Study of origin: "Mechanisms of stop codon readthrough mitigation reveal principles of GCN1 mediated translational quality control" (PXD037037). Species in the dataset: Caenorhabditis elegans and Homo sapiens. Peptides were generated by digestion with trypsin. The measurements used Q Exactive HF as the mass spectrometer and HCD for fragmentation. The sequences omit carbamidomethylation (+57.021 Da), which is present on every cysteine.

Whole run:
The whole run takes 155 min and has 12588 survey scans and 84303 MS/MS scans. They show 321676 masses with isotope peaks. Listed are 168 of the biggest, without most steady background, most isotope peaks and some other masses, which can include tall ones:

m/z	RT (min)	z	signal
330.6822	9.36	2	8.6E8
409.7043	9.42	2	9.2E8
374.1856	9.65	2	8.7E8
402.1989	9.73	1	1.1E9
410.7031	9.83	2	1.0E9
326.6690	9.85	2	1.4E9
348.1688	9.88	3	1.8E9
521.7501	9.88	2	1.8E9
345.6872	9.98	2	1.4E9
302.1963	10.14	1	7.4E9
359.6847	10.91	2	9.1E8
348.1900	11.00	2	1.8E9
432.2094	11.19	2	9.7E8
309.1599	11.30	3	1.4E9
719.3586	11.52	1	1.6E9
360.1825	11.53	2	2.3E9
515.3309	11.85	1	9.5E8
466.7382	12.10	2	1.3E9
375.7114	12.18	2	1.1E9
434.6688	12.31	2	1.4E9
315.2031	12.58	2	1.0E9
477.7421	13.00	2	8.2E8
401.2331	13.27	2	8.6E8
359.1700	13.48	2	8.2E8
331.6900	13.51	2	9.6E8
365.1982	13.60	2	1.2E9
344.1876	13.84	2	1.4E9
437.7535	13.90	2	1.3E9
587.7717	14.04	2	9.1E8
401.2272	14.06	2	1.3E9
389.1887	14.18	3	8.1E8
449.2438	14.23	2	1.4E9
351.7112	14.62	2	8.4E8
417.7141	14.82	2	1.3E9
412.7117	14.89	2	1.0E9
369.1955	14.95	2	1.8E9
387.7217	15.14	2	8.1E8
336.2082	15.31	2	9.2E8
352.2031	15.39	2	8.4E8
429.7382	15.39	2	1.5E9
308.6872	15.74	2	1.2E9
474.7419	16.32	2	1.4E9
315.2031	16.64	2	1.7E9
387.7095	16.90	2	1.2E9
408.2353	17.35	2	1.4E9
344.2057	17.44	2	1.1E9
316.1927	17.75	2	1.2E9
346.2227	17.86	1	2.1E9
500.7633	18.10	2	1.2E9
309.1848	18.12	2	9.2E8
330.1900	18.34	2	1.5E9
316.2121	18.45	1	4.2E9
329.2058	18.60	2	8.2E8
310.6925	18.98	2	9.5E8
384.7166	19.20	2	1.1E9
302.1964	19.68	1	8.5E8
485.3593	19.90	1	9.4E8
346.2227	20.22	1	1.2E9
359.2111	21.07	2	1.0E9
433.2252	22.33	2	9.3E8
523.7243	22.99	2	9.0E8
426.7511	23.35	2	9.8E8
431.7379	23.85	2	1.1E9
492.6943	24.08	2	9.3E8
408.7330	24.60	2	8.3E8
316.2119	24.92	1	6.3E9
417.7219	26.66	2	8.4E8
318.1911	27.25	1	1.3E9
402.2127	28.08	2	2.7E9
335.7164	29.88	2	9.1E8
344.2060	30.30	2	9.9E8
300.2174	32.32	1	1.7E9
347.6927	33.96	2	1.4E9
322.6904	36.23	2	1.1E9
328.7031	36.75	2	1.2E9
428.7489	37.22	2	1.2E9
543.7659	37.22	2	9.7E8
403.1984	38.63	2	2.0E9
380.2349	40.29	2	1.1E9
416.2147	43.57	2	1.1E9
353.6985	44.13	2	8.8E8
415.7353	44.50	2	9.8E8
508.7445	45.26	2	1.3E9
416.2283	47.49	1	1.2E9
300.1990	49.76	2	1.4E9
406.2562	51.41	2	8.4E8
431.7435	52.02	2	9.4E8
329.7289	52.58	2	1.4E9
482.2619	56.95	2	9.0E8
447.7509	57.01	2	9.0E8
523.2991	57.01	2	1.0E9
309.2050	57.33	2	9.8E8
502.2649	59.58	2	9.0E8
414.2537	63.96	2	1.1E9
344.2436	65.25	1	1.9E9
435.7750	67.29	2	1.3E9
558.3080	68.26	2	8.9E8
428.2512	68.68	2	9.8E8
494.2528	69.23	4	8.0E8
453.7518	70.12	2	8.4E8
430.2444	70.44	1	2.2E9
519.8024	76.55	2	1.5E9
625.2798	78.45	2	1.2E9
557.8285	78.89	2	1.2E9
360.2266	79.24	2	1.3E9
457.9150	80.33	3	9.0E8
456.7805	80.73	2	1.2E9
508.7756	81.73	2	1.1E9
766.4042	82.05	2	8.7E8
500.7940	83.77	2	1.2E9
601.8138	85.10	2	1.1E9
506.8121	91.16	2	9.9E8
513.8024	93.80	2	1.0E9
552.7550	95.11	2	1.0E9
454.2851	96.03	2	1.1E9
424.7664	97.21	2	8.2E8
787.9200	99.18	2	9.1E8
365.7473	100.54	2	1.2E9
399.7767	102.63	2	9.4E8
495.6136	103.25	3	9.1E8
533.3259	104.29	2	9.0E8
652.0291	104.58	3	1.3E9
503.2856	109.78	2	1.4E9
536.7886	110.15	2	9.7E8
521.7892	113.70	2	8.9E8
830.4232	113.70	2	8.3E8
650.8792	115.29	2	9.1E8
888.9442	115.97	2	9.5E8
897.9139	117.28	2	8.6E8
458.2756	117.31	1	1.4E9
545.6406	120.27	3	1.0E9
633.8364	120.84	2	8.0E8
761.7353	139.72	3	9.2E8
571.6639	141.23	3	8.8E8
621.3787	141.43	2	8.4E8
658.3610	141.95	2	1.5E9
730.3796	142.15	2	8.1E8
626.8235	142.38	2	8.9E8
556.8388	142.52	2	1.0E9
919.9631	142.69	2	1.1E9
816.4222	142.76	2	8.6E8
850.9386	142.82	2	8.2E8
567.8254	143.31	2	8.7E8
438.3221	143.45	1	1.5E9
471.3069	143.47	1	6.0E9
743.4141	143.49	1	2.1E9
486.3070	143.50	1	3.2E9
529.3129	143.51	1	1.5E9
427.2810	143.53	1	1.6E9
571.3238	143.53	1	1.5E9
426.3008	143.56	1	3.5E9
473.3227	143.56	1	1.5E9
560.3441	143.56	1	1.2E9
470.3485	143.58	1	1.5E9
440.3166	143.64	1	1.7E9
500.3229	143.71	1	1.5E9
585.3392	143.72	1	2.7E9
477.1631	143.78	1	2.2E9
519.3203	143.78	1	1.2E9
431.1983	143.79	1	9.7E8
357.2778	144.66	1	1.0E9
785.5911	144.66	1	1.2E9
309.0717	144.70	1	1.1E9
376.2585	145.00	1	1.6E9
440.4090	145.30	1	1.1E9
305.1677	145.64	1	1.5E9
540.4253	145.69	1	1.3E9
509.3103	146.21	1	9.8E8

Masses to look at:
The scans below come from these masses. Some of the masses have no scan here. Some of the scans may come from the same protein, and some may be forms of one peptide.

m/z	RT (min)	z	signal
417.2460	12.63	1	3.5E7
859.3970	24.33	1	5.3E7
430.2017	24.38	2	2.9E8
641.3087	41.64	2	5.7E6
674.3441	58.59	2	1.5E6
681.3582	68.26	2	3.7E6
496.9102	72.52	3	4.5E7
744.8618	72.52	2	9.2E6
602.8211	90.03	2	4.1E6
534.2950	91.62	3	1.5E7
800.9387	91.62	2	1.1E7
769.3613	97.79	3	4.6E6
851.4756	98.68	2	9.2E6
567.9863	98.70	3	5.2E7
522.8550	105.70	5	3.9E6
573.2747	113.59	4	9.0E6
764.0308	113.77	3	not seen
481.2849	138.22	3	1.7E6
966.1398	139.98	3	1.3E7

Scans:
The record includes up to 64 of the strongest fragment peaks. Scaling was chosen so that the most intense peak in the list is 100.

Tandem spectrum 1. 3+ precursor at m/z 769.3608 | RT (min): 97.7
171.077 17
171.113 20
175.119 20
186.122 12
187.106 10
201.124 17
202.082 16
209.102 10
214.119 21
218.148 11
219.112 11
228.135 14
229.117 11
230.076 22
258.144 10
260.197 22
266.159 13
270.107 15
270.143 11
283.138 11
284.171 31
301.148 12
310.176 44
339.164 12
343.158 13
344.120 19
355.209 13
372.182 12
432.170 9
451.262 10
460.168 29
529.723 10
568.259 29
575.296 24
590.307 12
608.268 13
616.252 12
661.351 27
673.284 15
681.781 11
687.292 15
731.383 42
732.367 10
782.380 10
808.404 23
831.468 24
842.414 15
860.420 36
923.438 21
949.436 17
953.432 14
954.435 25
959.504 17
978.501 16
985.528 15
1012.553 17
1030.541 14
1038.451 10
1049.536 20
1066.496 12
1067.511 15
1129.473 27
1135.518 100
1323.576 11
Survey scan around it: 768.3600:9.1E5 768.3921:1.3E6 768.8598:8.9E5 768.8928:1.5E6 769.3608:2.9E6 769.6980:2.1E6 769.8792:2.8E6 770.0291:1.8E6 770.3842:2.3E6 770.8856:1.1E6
Peak labels: 284.171: y_2, 355.209: y_3, 575.296: y_5, 731.383: y_7, 860.420: y_8, 959.504: y_9, 1030.541: y_10, 230.076: b_2, 344.120: b_3, 529.723: b_9 2+, 1129.473: b_10, 266.159: y_2-H2O, 842.414: y_8-H2O, 923.438: y_17-H2O 2+, 202.082: a_2, 214.119: internal GVG, 343.158: internal EGVG, 616.252: internal PHM[Oxidation]YA, 687.292: internal PHM[Oxidation]YAA
Candidate sequences: {"NDNVPHM[Oxidation]YAAFAVEGVGYAHK": "confident, 99%"}

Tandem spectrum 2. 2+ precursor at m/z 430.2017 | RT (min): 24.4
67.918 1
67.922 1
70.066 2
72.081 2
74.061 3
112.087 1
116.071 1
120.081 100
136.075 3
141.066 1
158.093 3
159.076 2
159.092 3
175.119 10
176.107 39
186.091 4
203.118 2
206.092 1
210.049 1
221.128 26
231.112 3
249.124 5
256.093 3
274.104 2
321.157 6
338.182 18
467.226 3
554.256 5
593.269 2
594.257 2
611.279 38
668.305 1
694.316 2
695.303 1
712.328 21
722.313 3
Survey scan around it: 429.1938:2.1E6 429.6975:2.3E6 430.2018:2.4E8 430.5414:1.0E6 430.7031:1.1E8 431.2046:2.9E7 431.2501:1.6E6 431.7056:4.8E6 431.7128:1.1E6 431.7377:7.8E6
Peak labels: 175.119: y_1, 338.182: y_2, 467.226: y_3, 554.256: y_4, 611.279: y_5, 712.328: y_6, 249.124: b_2, 158.093: y_1-NH3, 321.157: y_2-NH3, 593.269: y_5-H2O, 594.257: y_5-NH3, 694.316: y_6-H2O, 695.303: y_6-NH3, 231.112: b_2-H2O, 221.128: a_2, 141.066: internal TG-H2O, 159.076: internal TG, 256.093: internal GSE-H2O, 274.104: internal GSE, 74.061: imm(T), 112.087: imm(R-NH3), 120.081: imm(F), 136.075: imm(Y)
Candidate sequences: {"FTGSEYR": "confident, 99%"}

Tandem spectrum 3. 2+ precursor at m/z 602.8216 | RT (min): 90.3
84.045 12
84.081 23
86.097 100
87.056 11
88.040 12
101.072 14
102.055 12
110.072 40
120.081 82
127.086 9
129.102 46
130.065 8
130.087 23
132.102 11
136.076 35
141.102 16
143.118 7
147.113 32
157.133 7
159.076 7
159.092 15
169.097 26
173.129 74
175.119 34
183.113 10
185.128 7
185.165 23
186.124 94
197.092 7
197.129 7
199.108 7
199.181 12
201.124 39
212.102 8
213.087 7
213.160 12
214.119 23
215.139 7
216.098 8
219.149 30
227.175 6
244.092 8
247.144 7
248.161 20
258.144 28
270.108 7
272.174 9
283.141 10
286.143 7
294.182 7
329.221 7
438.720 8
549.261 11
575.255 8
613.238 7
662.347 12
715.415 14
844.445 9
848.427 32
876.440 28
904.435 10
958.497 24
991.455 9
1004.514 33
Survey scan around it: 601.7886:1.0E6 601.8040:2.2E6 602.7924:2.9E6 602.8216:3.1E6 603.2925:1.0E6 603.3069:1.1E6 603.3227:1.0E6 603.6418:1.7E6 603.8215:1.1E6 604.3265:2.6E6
Peak labels: 175.119: y_1, 549.261: y_5, 662.347: y_6, 848.427: y_7, 1004.514: y_9, 201.124: b_2, 258.144: b_3, 183.113: b_2-H2O, 173.129: a_2, 84.045: imm(E-H2O), 86.097: imm(L/I), 102.055: imm(E), 159.092: imm(W)
Candidate sequences: {"TVGVWIETGSR": "confident, 99%"}

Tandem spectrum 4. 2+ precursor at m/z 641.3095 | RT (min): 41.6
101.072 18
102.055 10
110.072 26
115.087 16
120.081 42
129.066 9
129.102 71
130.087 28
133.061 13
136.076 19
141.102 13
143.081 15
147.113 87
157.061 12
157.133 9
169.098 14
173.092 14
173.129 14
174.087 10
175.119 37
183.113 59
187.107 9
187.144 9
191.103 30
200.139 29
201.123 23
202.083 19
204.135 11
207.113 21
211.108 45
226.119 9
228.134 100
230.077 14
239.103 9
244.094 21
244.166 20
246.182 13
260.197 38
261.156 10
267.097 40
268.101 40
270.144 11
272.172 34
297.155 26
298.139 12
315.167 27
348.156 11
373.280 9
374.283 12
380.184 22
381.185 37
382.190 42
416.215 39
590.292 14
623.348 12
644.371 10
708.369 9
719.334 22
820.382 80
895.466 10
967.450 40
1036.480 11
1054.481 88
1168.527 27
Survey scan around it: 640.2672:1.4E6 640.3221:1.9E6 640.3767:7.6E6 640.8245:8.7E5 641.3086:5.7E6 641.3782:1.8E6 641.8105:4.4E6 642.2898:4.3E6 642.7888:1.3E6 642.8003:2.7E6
Peak labels: 191.103: y_2, 590.292: y_5, 719.334: y_6, 820.382: y_7, 967.450: y_8, 1054.481: y_9, 1168.527: y_10, 228.134: b_2, 315.167: b_3, 173.092: y_2-H2O, 1036.480: y_9-H2O, 211.108: b_2-NH3, 297.155: b_3-H2O, 298.139: b_3-NH3, 200.139: a_2, 101.072: imm(Q), 102.055: imm(E), 120.081: imm(F)
Candidate sequences: {"LNSFTERDQTA": "confident, 99%"}

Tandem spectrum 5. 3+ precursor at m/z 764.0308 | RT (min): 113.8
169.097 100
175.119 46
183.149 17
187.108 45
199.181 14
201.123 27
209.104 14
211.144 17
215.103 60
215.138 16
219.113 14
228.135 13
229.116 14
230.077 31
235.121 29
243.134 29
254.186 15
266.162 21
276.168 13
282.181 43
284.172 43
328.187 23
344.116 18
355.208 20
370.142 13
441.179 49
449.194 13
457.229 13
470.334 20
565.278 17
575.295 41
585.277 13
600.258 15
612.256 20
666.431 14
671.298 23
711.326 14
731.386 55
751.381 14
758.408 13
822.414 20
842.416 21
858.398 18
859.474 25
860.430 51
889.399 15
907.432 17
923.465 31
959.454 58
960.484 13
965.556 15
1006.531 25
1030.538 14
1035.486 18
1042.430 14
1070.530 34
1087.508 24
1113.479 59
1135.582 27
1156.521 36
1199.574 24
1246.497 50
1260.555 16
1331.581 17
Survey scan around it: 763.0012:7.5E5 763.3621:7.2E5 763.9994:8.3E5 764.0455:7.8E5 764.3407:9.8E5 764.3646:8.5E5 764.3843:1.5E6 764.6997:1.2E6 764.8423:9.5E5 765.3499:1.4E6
Relative to scan 1, this peptide measures about 15.99 Da lighter. Shared peaks include that scan's b_2, b_3, y_2, y_3, y_5, y_7, y_8 and y_10. Moved by the same mass: scan 1's b_10 to 1113.479.
Peak labels: 284.172: y_2, 355.208: y_3, 575.295: y_5, 731.386: y_7, 860.430: y_8, 1030.538: y_10, 230.077: b_2, 344.116: b_3, 1042.430: b_9, 1113.479: b_10, 1260.555: b_11, 1331.581: b_12, 858.398: b_16 2+, 266.162: y_2-H2O, 842.416: y_8-H2O, 600.258: internal PHMYA, 671.298: internal PHMYAA
Candidate sequences: {"NDNVPHMYAAFAVEGVGYAHK": "confident, 99%"}

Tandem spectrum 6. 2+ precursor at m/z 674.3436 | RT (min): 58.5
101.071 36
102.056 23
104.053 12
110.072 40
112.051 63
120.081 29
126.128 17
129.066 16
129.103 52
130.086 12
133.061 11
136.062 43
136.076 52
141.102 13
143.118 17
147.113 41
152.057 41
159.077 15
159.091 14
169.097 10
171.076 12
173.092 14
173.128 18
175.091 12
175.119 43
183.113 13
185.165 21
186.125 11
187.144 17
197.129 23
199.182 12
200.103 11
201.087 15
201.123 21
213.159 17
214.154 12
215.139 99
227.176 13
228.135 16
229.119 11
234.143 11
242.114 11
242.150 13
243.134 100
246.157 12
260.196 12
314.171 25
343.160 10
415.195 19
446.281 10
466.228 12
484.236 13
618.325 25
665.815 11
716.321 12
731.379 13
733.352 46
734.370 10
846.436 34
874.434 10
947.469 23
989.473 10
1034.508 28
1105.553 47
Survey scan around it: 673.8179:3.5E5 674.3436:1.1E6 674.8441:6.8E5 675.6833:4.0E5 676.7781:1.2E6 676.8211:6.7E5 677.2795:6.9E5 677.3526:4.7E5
Peak labels: 133.061: y_1, 618.325: y_5, 733.352: y_6, 846.436: y_7, 947.469: y_8, 1034.508: y_9, 1105.553: y_10, 243.134: b_2, 314.171: b_3, 716.321: y_6-NH3, 484.236: b_5-H2O, 215.139: a_2, 665.815: precursor-NH3 2+, 102.056: imm(E)
Candidate sequences: {"LEASTIDTERVN": "confident, 99%"}

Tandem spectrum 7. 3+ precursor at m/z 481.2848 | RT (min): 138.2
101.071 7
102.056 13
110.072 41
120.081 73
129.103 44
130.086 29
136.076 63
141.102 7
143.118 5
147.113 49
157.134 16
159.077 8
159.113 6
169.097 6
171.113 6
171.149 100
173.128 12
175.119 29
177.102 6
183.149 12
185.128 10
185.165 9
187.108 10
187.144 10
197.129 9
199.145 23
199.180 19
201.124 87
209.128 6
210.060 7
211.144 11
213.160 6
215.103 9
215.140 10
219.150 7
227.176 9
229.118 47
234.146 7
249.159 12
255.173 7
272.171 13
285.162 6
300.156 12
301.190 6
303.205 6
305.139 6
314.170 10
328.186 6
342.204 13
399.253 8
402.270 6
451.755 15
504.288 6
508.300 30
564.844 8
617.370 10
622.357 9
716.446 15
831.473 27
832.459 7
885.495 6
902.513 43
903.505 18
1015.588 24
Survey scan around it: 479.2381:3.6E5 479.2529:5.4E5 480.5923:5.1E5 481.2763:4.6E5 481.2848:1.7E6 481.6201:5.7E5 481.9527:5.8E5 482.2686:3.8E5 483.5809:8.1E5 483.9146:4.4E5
Peak labels: 147.113: y_1, 234.146: y_2, 504.288: y_4, 617.370: y_5, 716.446: y_6, 831.473: y_7, 902.513: y_8, 451.755: y_8 2+, 1015.588: y_9, 508.300: y_9 2+, 564.844: y_10 2+, 622.357: y_11 2+, 199.145: b_2, 314.170: b_3, 129.103: y_1-H2O, 130.086: y_1-NH3, 885.495: y_8-NH3, 171.149: a_2, 300.156: internal LAD, 328.186: internal VDI, 342.204: internal DIL
Candidate sequences: {"VVDILADVLRNSK": "confident, 99%"}

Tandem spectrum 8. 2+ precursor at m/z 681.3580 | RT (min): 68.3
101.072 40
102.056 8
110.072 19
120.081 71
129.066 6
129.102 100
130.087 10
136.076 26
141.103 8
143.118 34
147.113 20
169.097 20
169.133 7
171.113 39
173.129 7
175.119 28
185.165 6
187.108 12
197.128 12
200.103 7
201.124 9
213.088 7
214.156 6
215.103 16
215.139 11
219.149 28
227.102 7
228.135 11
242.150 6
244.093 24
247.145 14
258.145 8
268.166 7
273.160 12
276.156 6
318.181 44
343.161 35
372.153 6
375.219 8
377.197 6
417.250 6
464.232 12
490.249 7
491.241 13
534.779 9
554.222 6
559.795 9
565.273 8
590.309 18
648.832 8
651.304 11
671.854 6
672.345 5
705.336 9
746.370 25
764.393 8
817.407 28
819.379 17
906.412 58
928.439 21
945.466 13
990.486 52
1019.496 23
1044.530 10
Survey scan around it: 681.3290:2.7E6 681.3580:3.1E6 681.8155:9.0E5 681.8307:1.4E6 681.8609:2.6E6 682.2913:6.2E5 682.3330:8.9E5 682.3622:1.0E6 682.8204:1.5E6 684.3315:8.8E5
Peak labels: 147.113: y_1, 276.156: y_2, 375.219: y_3, 490.249: y_4, 746.370: y_7, 817.407: y_8, 945.466: y_9, 1044.530: y_10, 171.113: b_2, 318.181: b_3, 417.250: b_4, 129.102: y_1-H2O, 130.087: y_1-NH3, 258.145: y_2-H2O, 928.439: y_9-NH3, 464.232: y_9-H2O 2+, 143.118: a_2, 672.345: precursor-H2O 2+, 200.103: internal AGA, 343.161: internal QDV, 372.153: internal GAQD, 101.072: imm(Q), 102.056: imm(E), 120.081: imm(F)
Candidate sequences: {"AVFVQAGAQDVEK": "confident, 99%"}

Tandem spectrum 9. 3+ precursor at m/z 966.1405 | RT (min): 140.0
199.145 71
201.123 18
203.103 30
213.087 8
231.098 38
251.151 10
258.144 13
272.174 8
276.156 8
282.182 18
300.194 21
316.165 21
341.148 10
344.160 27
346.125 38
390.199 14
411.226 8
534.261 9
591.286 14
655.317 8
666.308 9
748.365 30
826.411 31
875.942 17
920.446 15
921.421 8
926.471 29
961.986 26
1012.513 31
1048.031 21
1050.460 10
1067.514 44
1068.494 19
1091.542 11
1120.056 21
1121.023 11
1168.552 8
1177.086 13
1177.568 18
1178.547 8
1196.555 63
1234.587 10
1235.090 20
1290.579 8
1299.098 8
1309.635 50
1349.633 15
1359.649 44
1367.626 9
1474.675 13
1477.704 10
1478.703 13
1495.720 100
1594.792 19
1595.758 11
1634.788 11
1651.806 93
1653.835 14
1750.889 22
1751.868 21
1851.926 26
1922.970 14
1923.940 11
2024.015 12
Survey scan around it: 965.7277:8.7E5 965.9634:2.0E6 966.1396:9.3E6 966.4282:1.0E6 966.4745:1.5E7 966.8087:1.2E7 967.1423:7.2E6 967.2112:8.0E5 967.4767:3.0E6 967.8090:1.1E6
Peak labels: 276.156: y_2, 390.199: y_3, 666.308: y_5, 1067.514: y_9, 534.261: y_9 2+, 1196.555: y_10, 1309.635: y_11, 655.317: y_11 2+, 1495.720: y_12, 748.365: y_12 2+, 1594.792: y_13, 1651.806: y_14, 826.411: y_14 2+, 1750.889: y_15, 875.942: y_15 2+, 1851.926: y_16, 926.471: y_16 2+, 1922.970: y_17, 961.986: y_17 2+, 2024.015: y_18, 1012.513: y_18 2+, 1048.031: y_19 2+, 1091.542: y_20 2+, 1120.056: y_21 2+, 1177.086: y_22 2+, 1234.587: y_23 2+, 1299.098: y_24 2+, 1349.633: y_25 2+, 199.145: b_2, 300.194: b_3, 258.144: y_2-H2O, 1178.547: y_10-H2O, 1477.704: y_12-H2O, 1478.703: y_12-NH3, 1634.788: y_14-NH3, 1168.552: y_22-NH3 2+, 282.182: b_3-H2O, 411.226: b_4-H2O, 201.123: internal VT, 203.103: internal TE-CO, 213.087: internal TE-H2O, 231.098: internal TE, 346.125: internal TED, 1235.090: y_23 2+ M+1
Candidate sequences: {"VVTEDNGSATATVGVWIETGSRFENEK": "confident, 99%"}

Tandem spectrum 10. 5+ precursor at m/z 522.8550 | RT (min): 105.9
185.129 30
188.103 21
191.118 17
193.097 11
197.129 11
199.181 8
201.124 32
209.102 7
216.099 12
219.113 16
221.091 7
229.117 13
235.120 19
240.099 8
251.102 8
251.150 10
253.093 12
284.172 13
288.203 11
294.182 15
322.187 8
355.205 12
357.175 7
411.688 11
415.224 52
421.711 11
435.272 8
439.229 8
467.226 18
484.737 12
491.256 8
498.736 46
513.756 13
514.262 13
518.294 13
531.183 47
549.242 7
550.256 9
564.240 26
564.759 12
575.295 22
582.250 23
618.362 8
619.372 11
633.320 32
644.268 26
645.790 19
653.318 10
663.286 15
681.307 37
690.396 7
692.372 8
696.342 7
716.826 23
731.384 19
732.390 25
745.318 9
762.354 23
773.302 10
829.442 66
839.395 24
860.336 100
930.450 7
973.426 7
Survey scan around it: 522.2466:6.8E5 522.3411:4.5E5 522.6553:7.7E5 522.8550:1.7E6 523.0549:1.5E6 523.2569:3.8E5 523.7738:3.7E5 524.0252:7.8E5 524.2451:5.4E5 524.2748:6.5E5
Peak labels: 284.172: y_2, 355.205: y_3, 575.295: y_5, 731.384: y_7, 549.242: b_4, 663.286: b_5, 762.354: b_6, 498.736: b_8 2+, 645.790: b_10 2+, 681.307: b_11 2+, 716.826: b_12 2+, 421.711: y_8-H2O 2+, 357.175: internal AVEG, 732.390: y_7 M+1
Candidate sequences: {"YRNDNVPHMYAAFAVEGVGYAHK picked at isotope +1": "confident, 99%"}

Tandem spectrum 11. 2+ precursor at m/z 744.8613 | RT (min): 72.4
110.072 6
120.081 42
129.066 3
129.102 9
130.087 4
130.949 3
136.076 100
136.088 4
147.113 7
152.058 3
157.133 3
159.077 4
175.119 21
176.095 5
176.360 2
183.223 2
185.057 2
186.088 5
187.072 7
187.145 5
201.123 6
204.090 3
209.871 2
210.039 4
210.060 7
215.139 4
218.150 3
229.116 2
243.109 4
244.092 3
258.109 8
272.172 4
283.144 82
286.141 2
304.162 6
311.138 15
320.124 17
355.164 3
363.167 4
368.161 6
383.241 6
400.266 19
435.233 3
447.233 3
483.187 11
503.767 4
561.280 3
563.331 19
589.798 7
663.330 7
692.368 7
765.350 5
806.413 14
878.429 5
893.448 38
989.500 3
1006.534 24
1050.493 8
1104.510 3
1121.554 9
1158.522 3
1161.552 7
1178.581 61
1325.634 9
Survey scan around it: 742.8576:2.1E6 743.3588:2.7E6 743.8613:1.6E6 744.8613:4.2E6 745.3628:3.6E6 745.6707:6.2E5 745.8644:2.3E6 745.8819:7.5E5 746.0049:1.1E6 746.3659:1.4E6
Peak labels: 147.113: y_1, 400.266: y_3, 563.331: y_4, 692.368: y_5, 806.413: y_6, 893.448: y_7, 447.233: y_7 2+, 1006.534: y_8, 503.767: y_8 2+, 1121.554: y_9, 561.280: y_9 2+, 1178.581: y_10, 589.798: y_10 2+, 1325.634: y_11, 663.330: y_11 2+, 311.138: b_2, 368.161: b_3, 483.187: b_4, 129.102: y_1-H2O, 130.087: y_1-NH3, 383.241: y_3-NH3, 989.500: y_8-NH3, 1161.552: y_10-NH3, 283.144: a_2, 201.123: internal LS, 229.116: internal DL, 244.092: internal NE, 286.141: internal GDL, 320.124: internal FGD, 120.081: imm(F), 136.076: imm(Y)
Candidate sequences: {"YFGDLSNEYPRK": "confident, 99%"}

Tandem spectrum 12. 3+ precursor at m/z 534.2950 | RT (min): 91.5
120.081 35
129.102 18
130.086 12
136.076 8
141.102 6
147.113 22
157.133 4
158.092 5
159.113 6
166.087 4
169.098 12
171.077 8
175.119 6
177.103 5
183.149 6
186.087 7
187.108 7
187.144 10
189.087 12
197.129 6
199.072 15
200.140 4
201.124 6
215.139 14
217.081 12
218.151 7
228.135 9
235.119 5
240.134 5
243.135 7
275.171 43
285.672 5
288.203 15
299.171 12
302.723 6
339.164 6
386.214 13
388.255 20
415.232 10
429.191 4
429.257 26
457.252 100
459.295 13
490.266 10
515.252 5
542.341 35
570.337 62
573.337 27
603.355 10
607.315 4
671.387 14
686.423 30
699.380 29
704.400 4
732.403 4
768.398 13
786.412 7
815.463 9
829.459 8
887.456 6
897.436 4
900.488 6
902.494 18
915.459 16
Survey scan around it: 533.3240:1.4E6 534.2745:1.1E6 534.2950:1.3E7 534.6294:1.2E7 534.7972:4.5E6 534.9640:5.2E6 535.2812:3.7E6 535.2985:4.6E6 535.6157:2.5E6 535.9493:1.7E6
Peak labels: 147.113: y_1, 218.151: y_2, 275.171: y_3, 388.255: y_4, 459.295: y_5, 573.337: y_6, 686.423: y_7, 815.463: y_8, 902.494: y_9, 158.092: b_3 2+, 386.214: b_4, 457.252: b_5, 570.337: b_6, 285.672: b_6 2+, 699.380: b_7, 786.412: b_8, 915.459: b_9, 607.315: b_12 2+, 129.102: y_1-H2O, 130.086: y_1-NH3, 200.140: y_2-H2O, 201.124: y_2-NH3, 768.398: b_8-H2O, 897.436: b_9-H2O, 429.257: a_5, 542.341: a_6, 671.387: a_7, 887.456: a_9, 186.087: internal NA, 189.087: internal ES-CO, 199.072: internal ES-H2O, 215.139: internal LE-CO, 217.081: internal ES, 228.135: internal LN, 243.135: internal LE, 299.171: internal LNA
Candidate sequences: {"RASAALESELNAIGAK": "confident, 99%"}

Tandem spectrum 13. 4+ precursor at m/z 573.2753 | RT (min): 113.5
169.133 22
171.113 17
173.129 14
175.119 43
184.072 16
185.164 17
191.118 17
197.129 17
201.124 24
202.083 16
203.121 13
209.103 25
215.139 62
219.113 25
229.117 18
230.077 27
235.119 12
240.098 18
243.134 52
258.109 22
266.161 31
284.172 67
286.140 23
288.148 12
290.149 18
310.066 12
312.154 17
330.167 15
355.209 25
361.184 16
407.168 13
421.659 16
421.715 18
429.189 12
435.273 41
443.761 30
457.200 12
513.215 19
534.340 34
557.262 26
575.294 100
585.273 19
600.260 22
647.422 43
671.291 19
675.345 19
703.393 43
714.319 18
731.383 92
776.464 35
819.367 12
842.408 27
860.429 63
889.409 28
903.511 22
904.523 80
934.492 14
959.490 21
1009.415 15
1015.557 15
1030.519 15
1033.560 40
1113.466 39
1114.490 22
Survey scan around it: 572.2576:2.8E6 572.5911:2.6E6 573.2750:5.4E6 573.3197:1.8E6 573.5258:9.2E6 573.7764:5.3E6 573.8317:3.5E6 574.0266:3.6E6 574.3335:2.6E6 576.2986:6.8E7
The same neutral mass as scan 5, at another charge and at about the same time. Shared peaks include that scan's b_2, b_10, y_2, y_3, y_5, y_7, y_8 and y_10.
Peak labels: 284.172: y_2, 355.209: y_3, 575.294: y_5, 288.148: y_5 2+, 731.383: y_7, 860.429: y_8, 959.490: y_9, 1030.519: y_10, 230.077: b_2, 1113.466: b_10, 266.161: y_2-H2O, 842.408: y_8-H2O, 421.715: y_8-H2O 2+, 513.215: b_9-NH3 2+, 202.083: a_2, 286.140: internal VEG, 290.149: internal AAF, 361.184: internal AAFA, 429.189: internal GYAH, 600.260: internal PHMYA
Candidate sequences: {"NDNVPHMYAAFAVEGVGYAHK": "fairly confident, 90%"}

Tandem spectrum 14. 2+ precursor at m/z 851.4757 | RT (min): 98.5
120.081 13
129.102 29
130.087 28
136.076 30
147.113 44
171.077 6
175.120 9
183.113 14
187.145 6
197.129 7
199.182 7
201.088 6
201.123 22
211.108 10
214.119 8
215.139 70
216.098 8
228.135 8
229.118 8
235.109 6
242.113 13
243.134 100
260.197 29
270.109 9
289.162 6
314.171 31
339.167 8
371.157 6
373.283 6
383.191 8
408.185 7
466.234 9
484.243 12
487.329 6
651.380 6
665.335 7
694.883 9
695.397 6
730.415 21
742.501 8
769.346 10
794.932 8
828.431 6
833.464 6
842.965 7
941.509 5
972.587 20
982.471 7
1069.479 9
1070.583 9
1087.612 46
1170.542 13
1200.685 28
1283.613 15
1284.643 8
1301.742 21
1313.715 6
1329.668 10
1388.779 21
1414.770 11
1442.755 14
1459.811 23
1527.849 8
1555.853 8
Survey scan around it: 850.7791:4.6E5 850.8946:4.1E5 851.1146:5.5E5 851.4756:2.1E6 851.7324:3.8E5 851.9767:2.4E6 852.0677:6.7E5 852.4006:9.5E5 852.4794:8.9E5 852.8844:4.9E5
Compared with scan 6, this peptide measures about 354.26 Da heavier. Shared peaks include that scan's b_2 and b_3. Moved by the same mass: scan 6's y_1 to 487.329 (y_4 here), y_5 to 972.587 (y_8 here), y_6 to 1087.612 (y_9 here), y_7 to 1200.685 (y_10 here), y_8 to 1301.742 (y_11 here).
Peak labels: 147.113: y_1, 260.197: y_2, 373.283: y_3, 487.329: y_4, 742.501: y_6, 972.587: y_8, 1087.612: y_9, 1200.685: y_10, 1301.742: y_11, 651.380: y_11 2+, 1388.779: y_12, 694.883: y_12 2+, 1459.811: y_13, 730.415: y_13 2+, 794.932: y_14 2+, 243.134: b_2, 314.171: b_3, 1329.668: b_12, 665.335: b_12 2+, 1442.755: b_13, 1555.853: b_14, 129.102: y_1-H2O, 130.087: y_1-NH3, 1070.583: y_9-NH3, 383.191: b_4-H2O, 484.243: b_5-H2O, 215.139: a_2, 1527.849: a_14, 842.965: precursor-NH3 2+, 201.088: internal EA, 201.123: internal ID-CO, 214.119: internal VN, 228.135: internal NL, 229.118: internal ID
Candidate sequences: {"LEASTIDTERVNLLK": "confident, 99%"}

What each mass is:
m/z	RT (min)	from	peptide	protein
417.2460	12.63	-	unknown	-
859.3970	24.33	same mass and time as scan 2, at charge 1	FTGSEYR	ucr-1
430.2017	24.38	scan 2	FTGSEYR	ucr-1
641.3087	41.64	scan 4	LNSFTERDQTA	ucr-1
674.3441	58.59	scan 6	LEASTIDTERVN	ucr-1
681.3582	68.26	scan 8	AVFVQAGAQDVEK	ucr-1
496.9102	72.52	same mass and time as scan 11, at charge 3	YFGDLSNEYPRK	ucr-1
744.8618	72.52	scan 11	YFGDLSNEYPRK	ucr-1
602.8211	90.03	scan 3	TVGVWIETGSR	ucr-1
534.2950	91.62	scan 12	RASAALESELNAIGAK	ucr-1
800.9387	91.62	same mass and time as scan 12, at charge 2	RASAALESELNAIGAK	ucr-1
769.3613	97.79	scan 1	NDNVPHM[Oxidation]YAAFAVEGVGYAHK	ucr-1
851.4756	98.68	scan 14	LEASTIDTERVNLLK	ucr-1
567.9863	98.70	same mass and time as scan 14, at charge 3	LEASTIDTERVNLLK	ucr-1
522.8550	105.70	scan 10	YRNDNVPHMYAAFAVEGVGYAHK picked at isotope +1	ucr-1
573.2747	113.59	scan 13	NDNVPHMYAAFAVEGVGYAHK	ucr-1
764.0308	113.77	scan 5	NDNVPHMYAAFAVEGVGYAHK	ucr-1
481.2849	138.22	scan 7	VVDILADVLRNSK	ucr-1
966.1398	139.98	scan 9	VVTEDNGSATATVGVWIETGSRFENEK	ucr-1

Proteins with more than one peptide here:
- Scans 1, 2, 3, 4, 5, 6, 7, 8, 9, 10, 11, 12, 13 and 14: 12 peptides of Cytochrome b-c1 complex subunit 1, mitochondrial (ucr-1, P98080). These scans cover residues 49-75, 94-160, 238-249 and 258-287 of its 471 residues.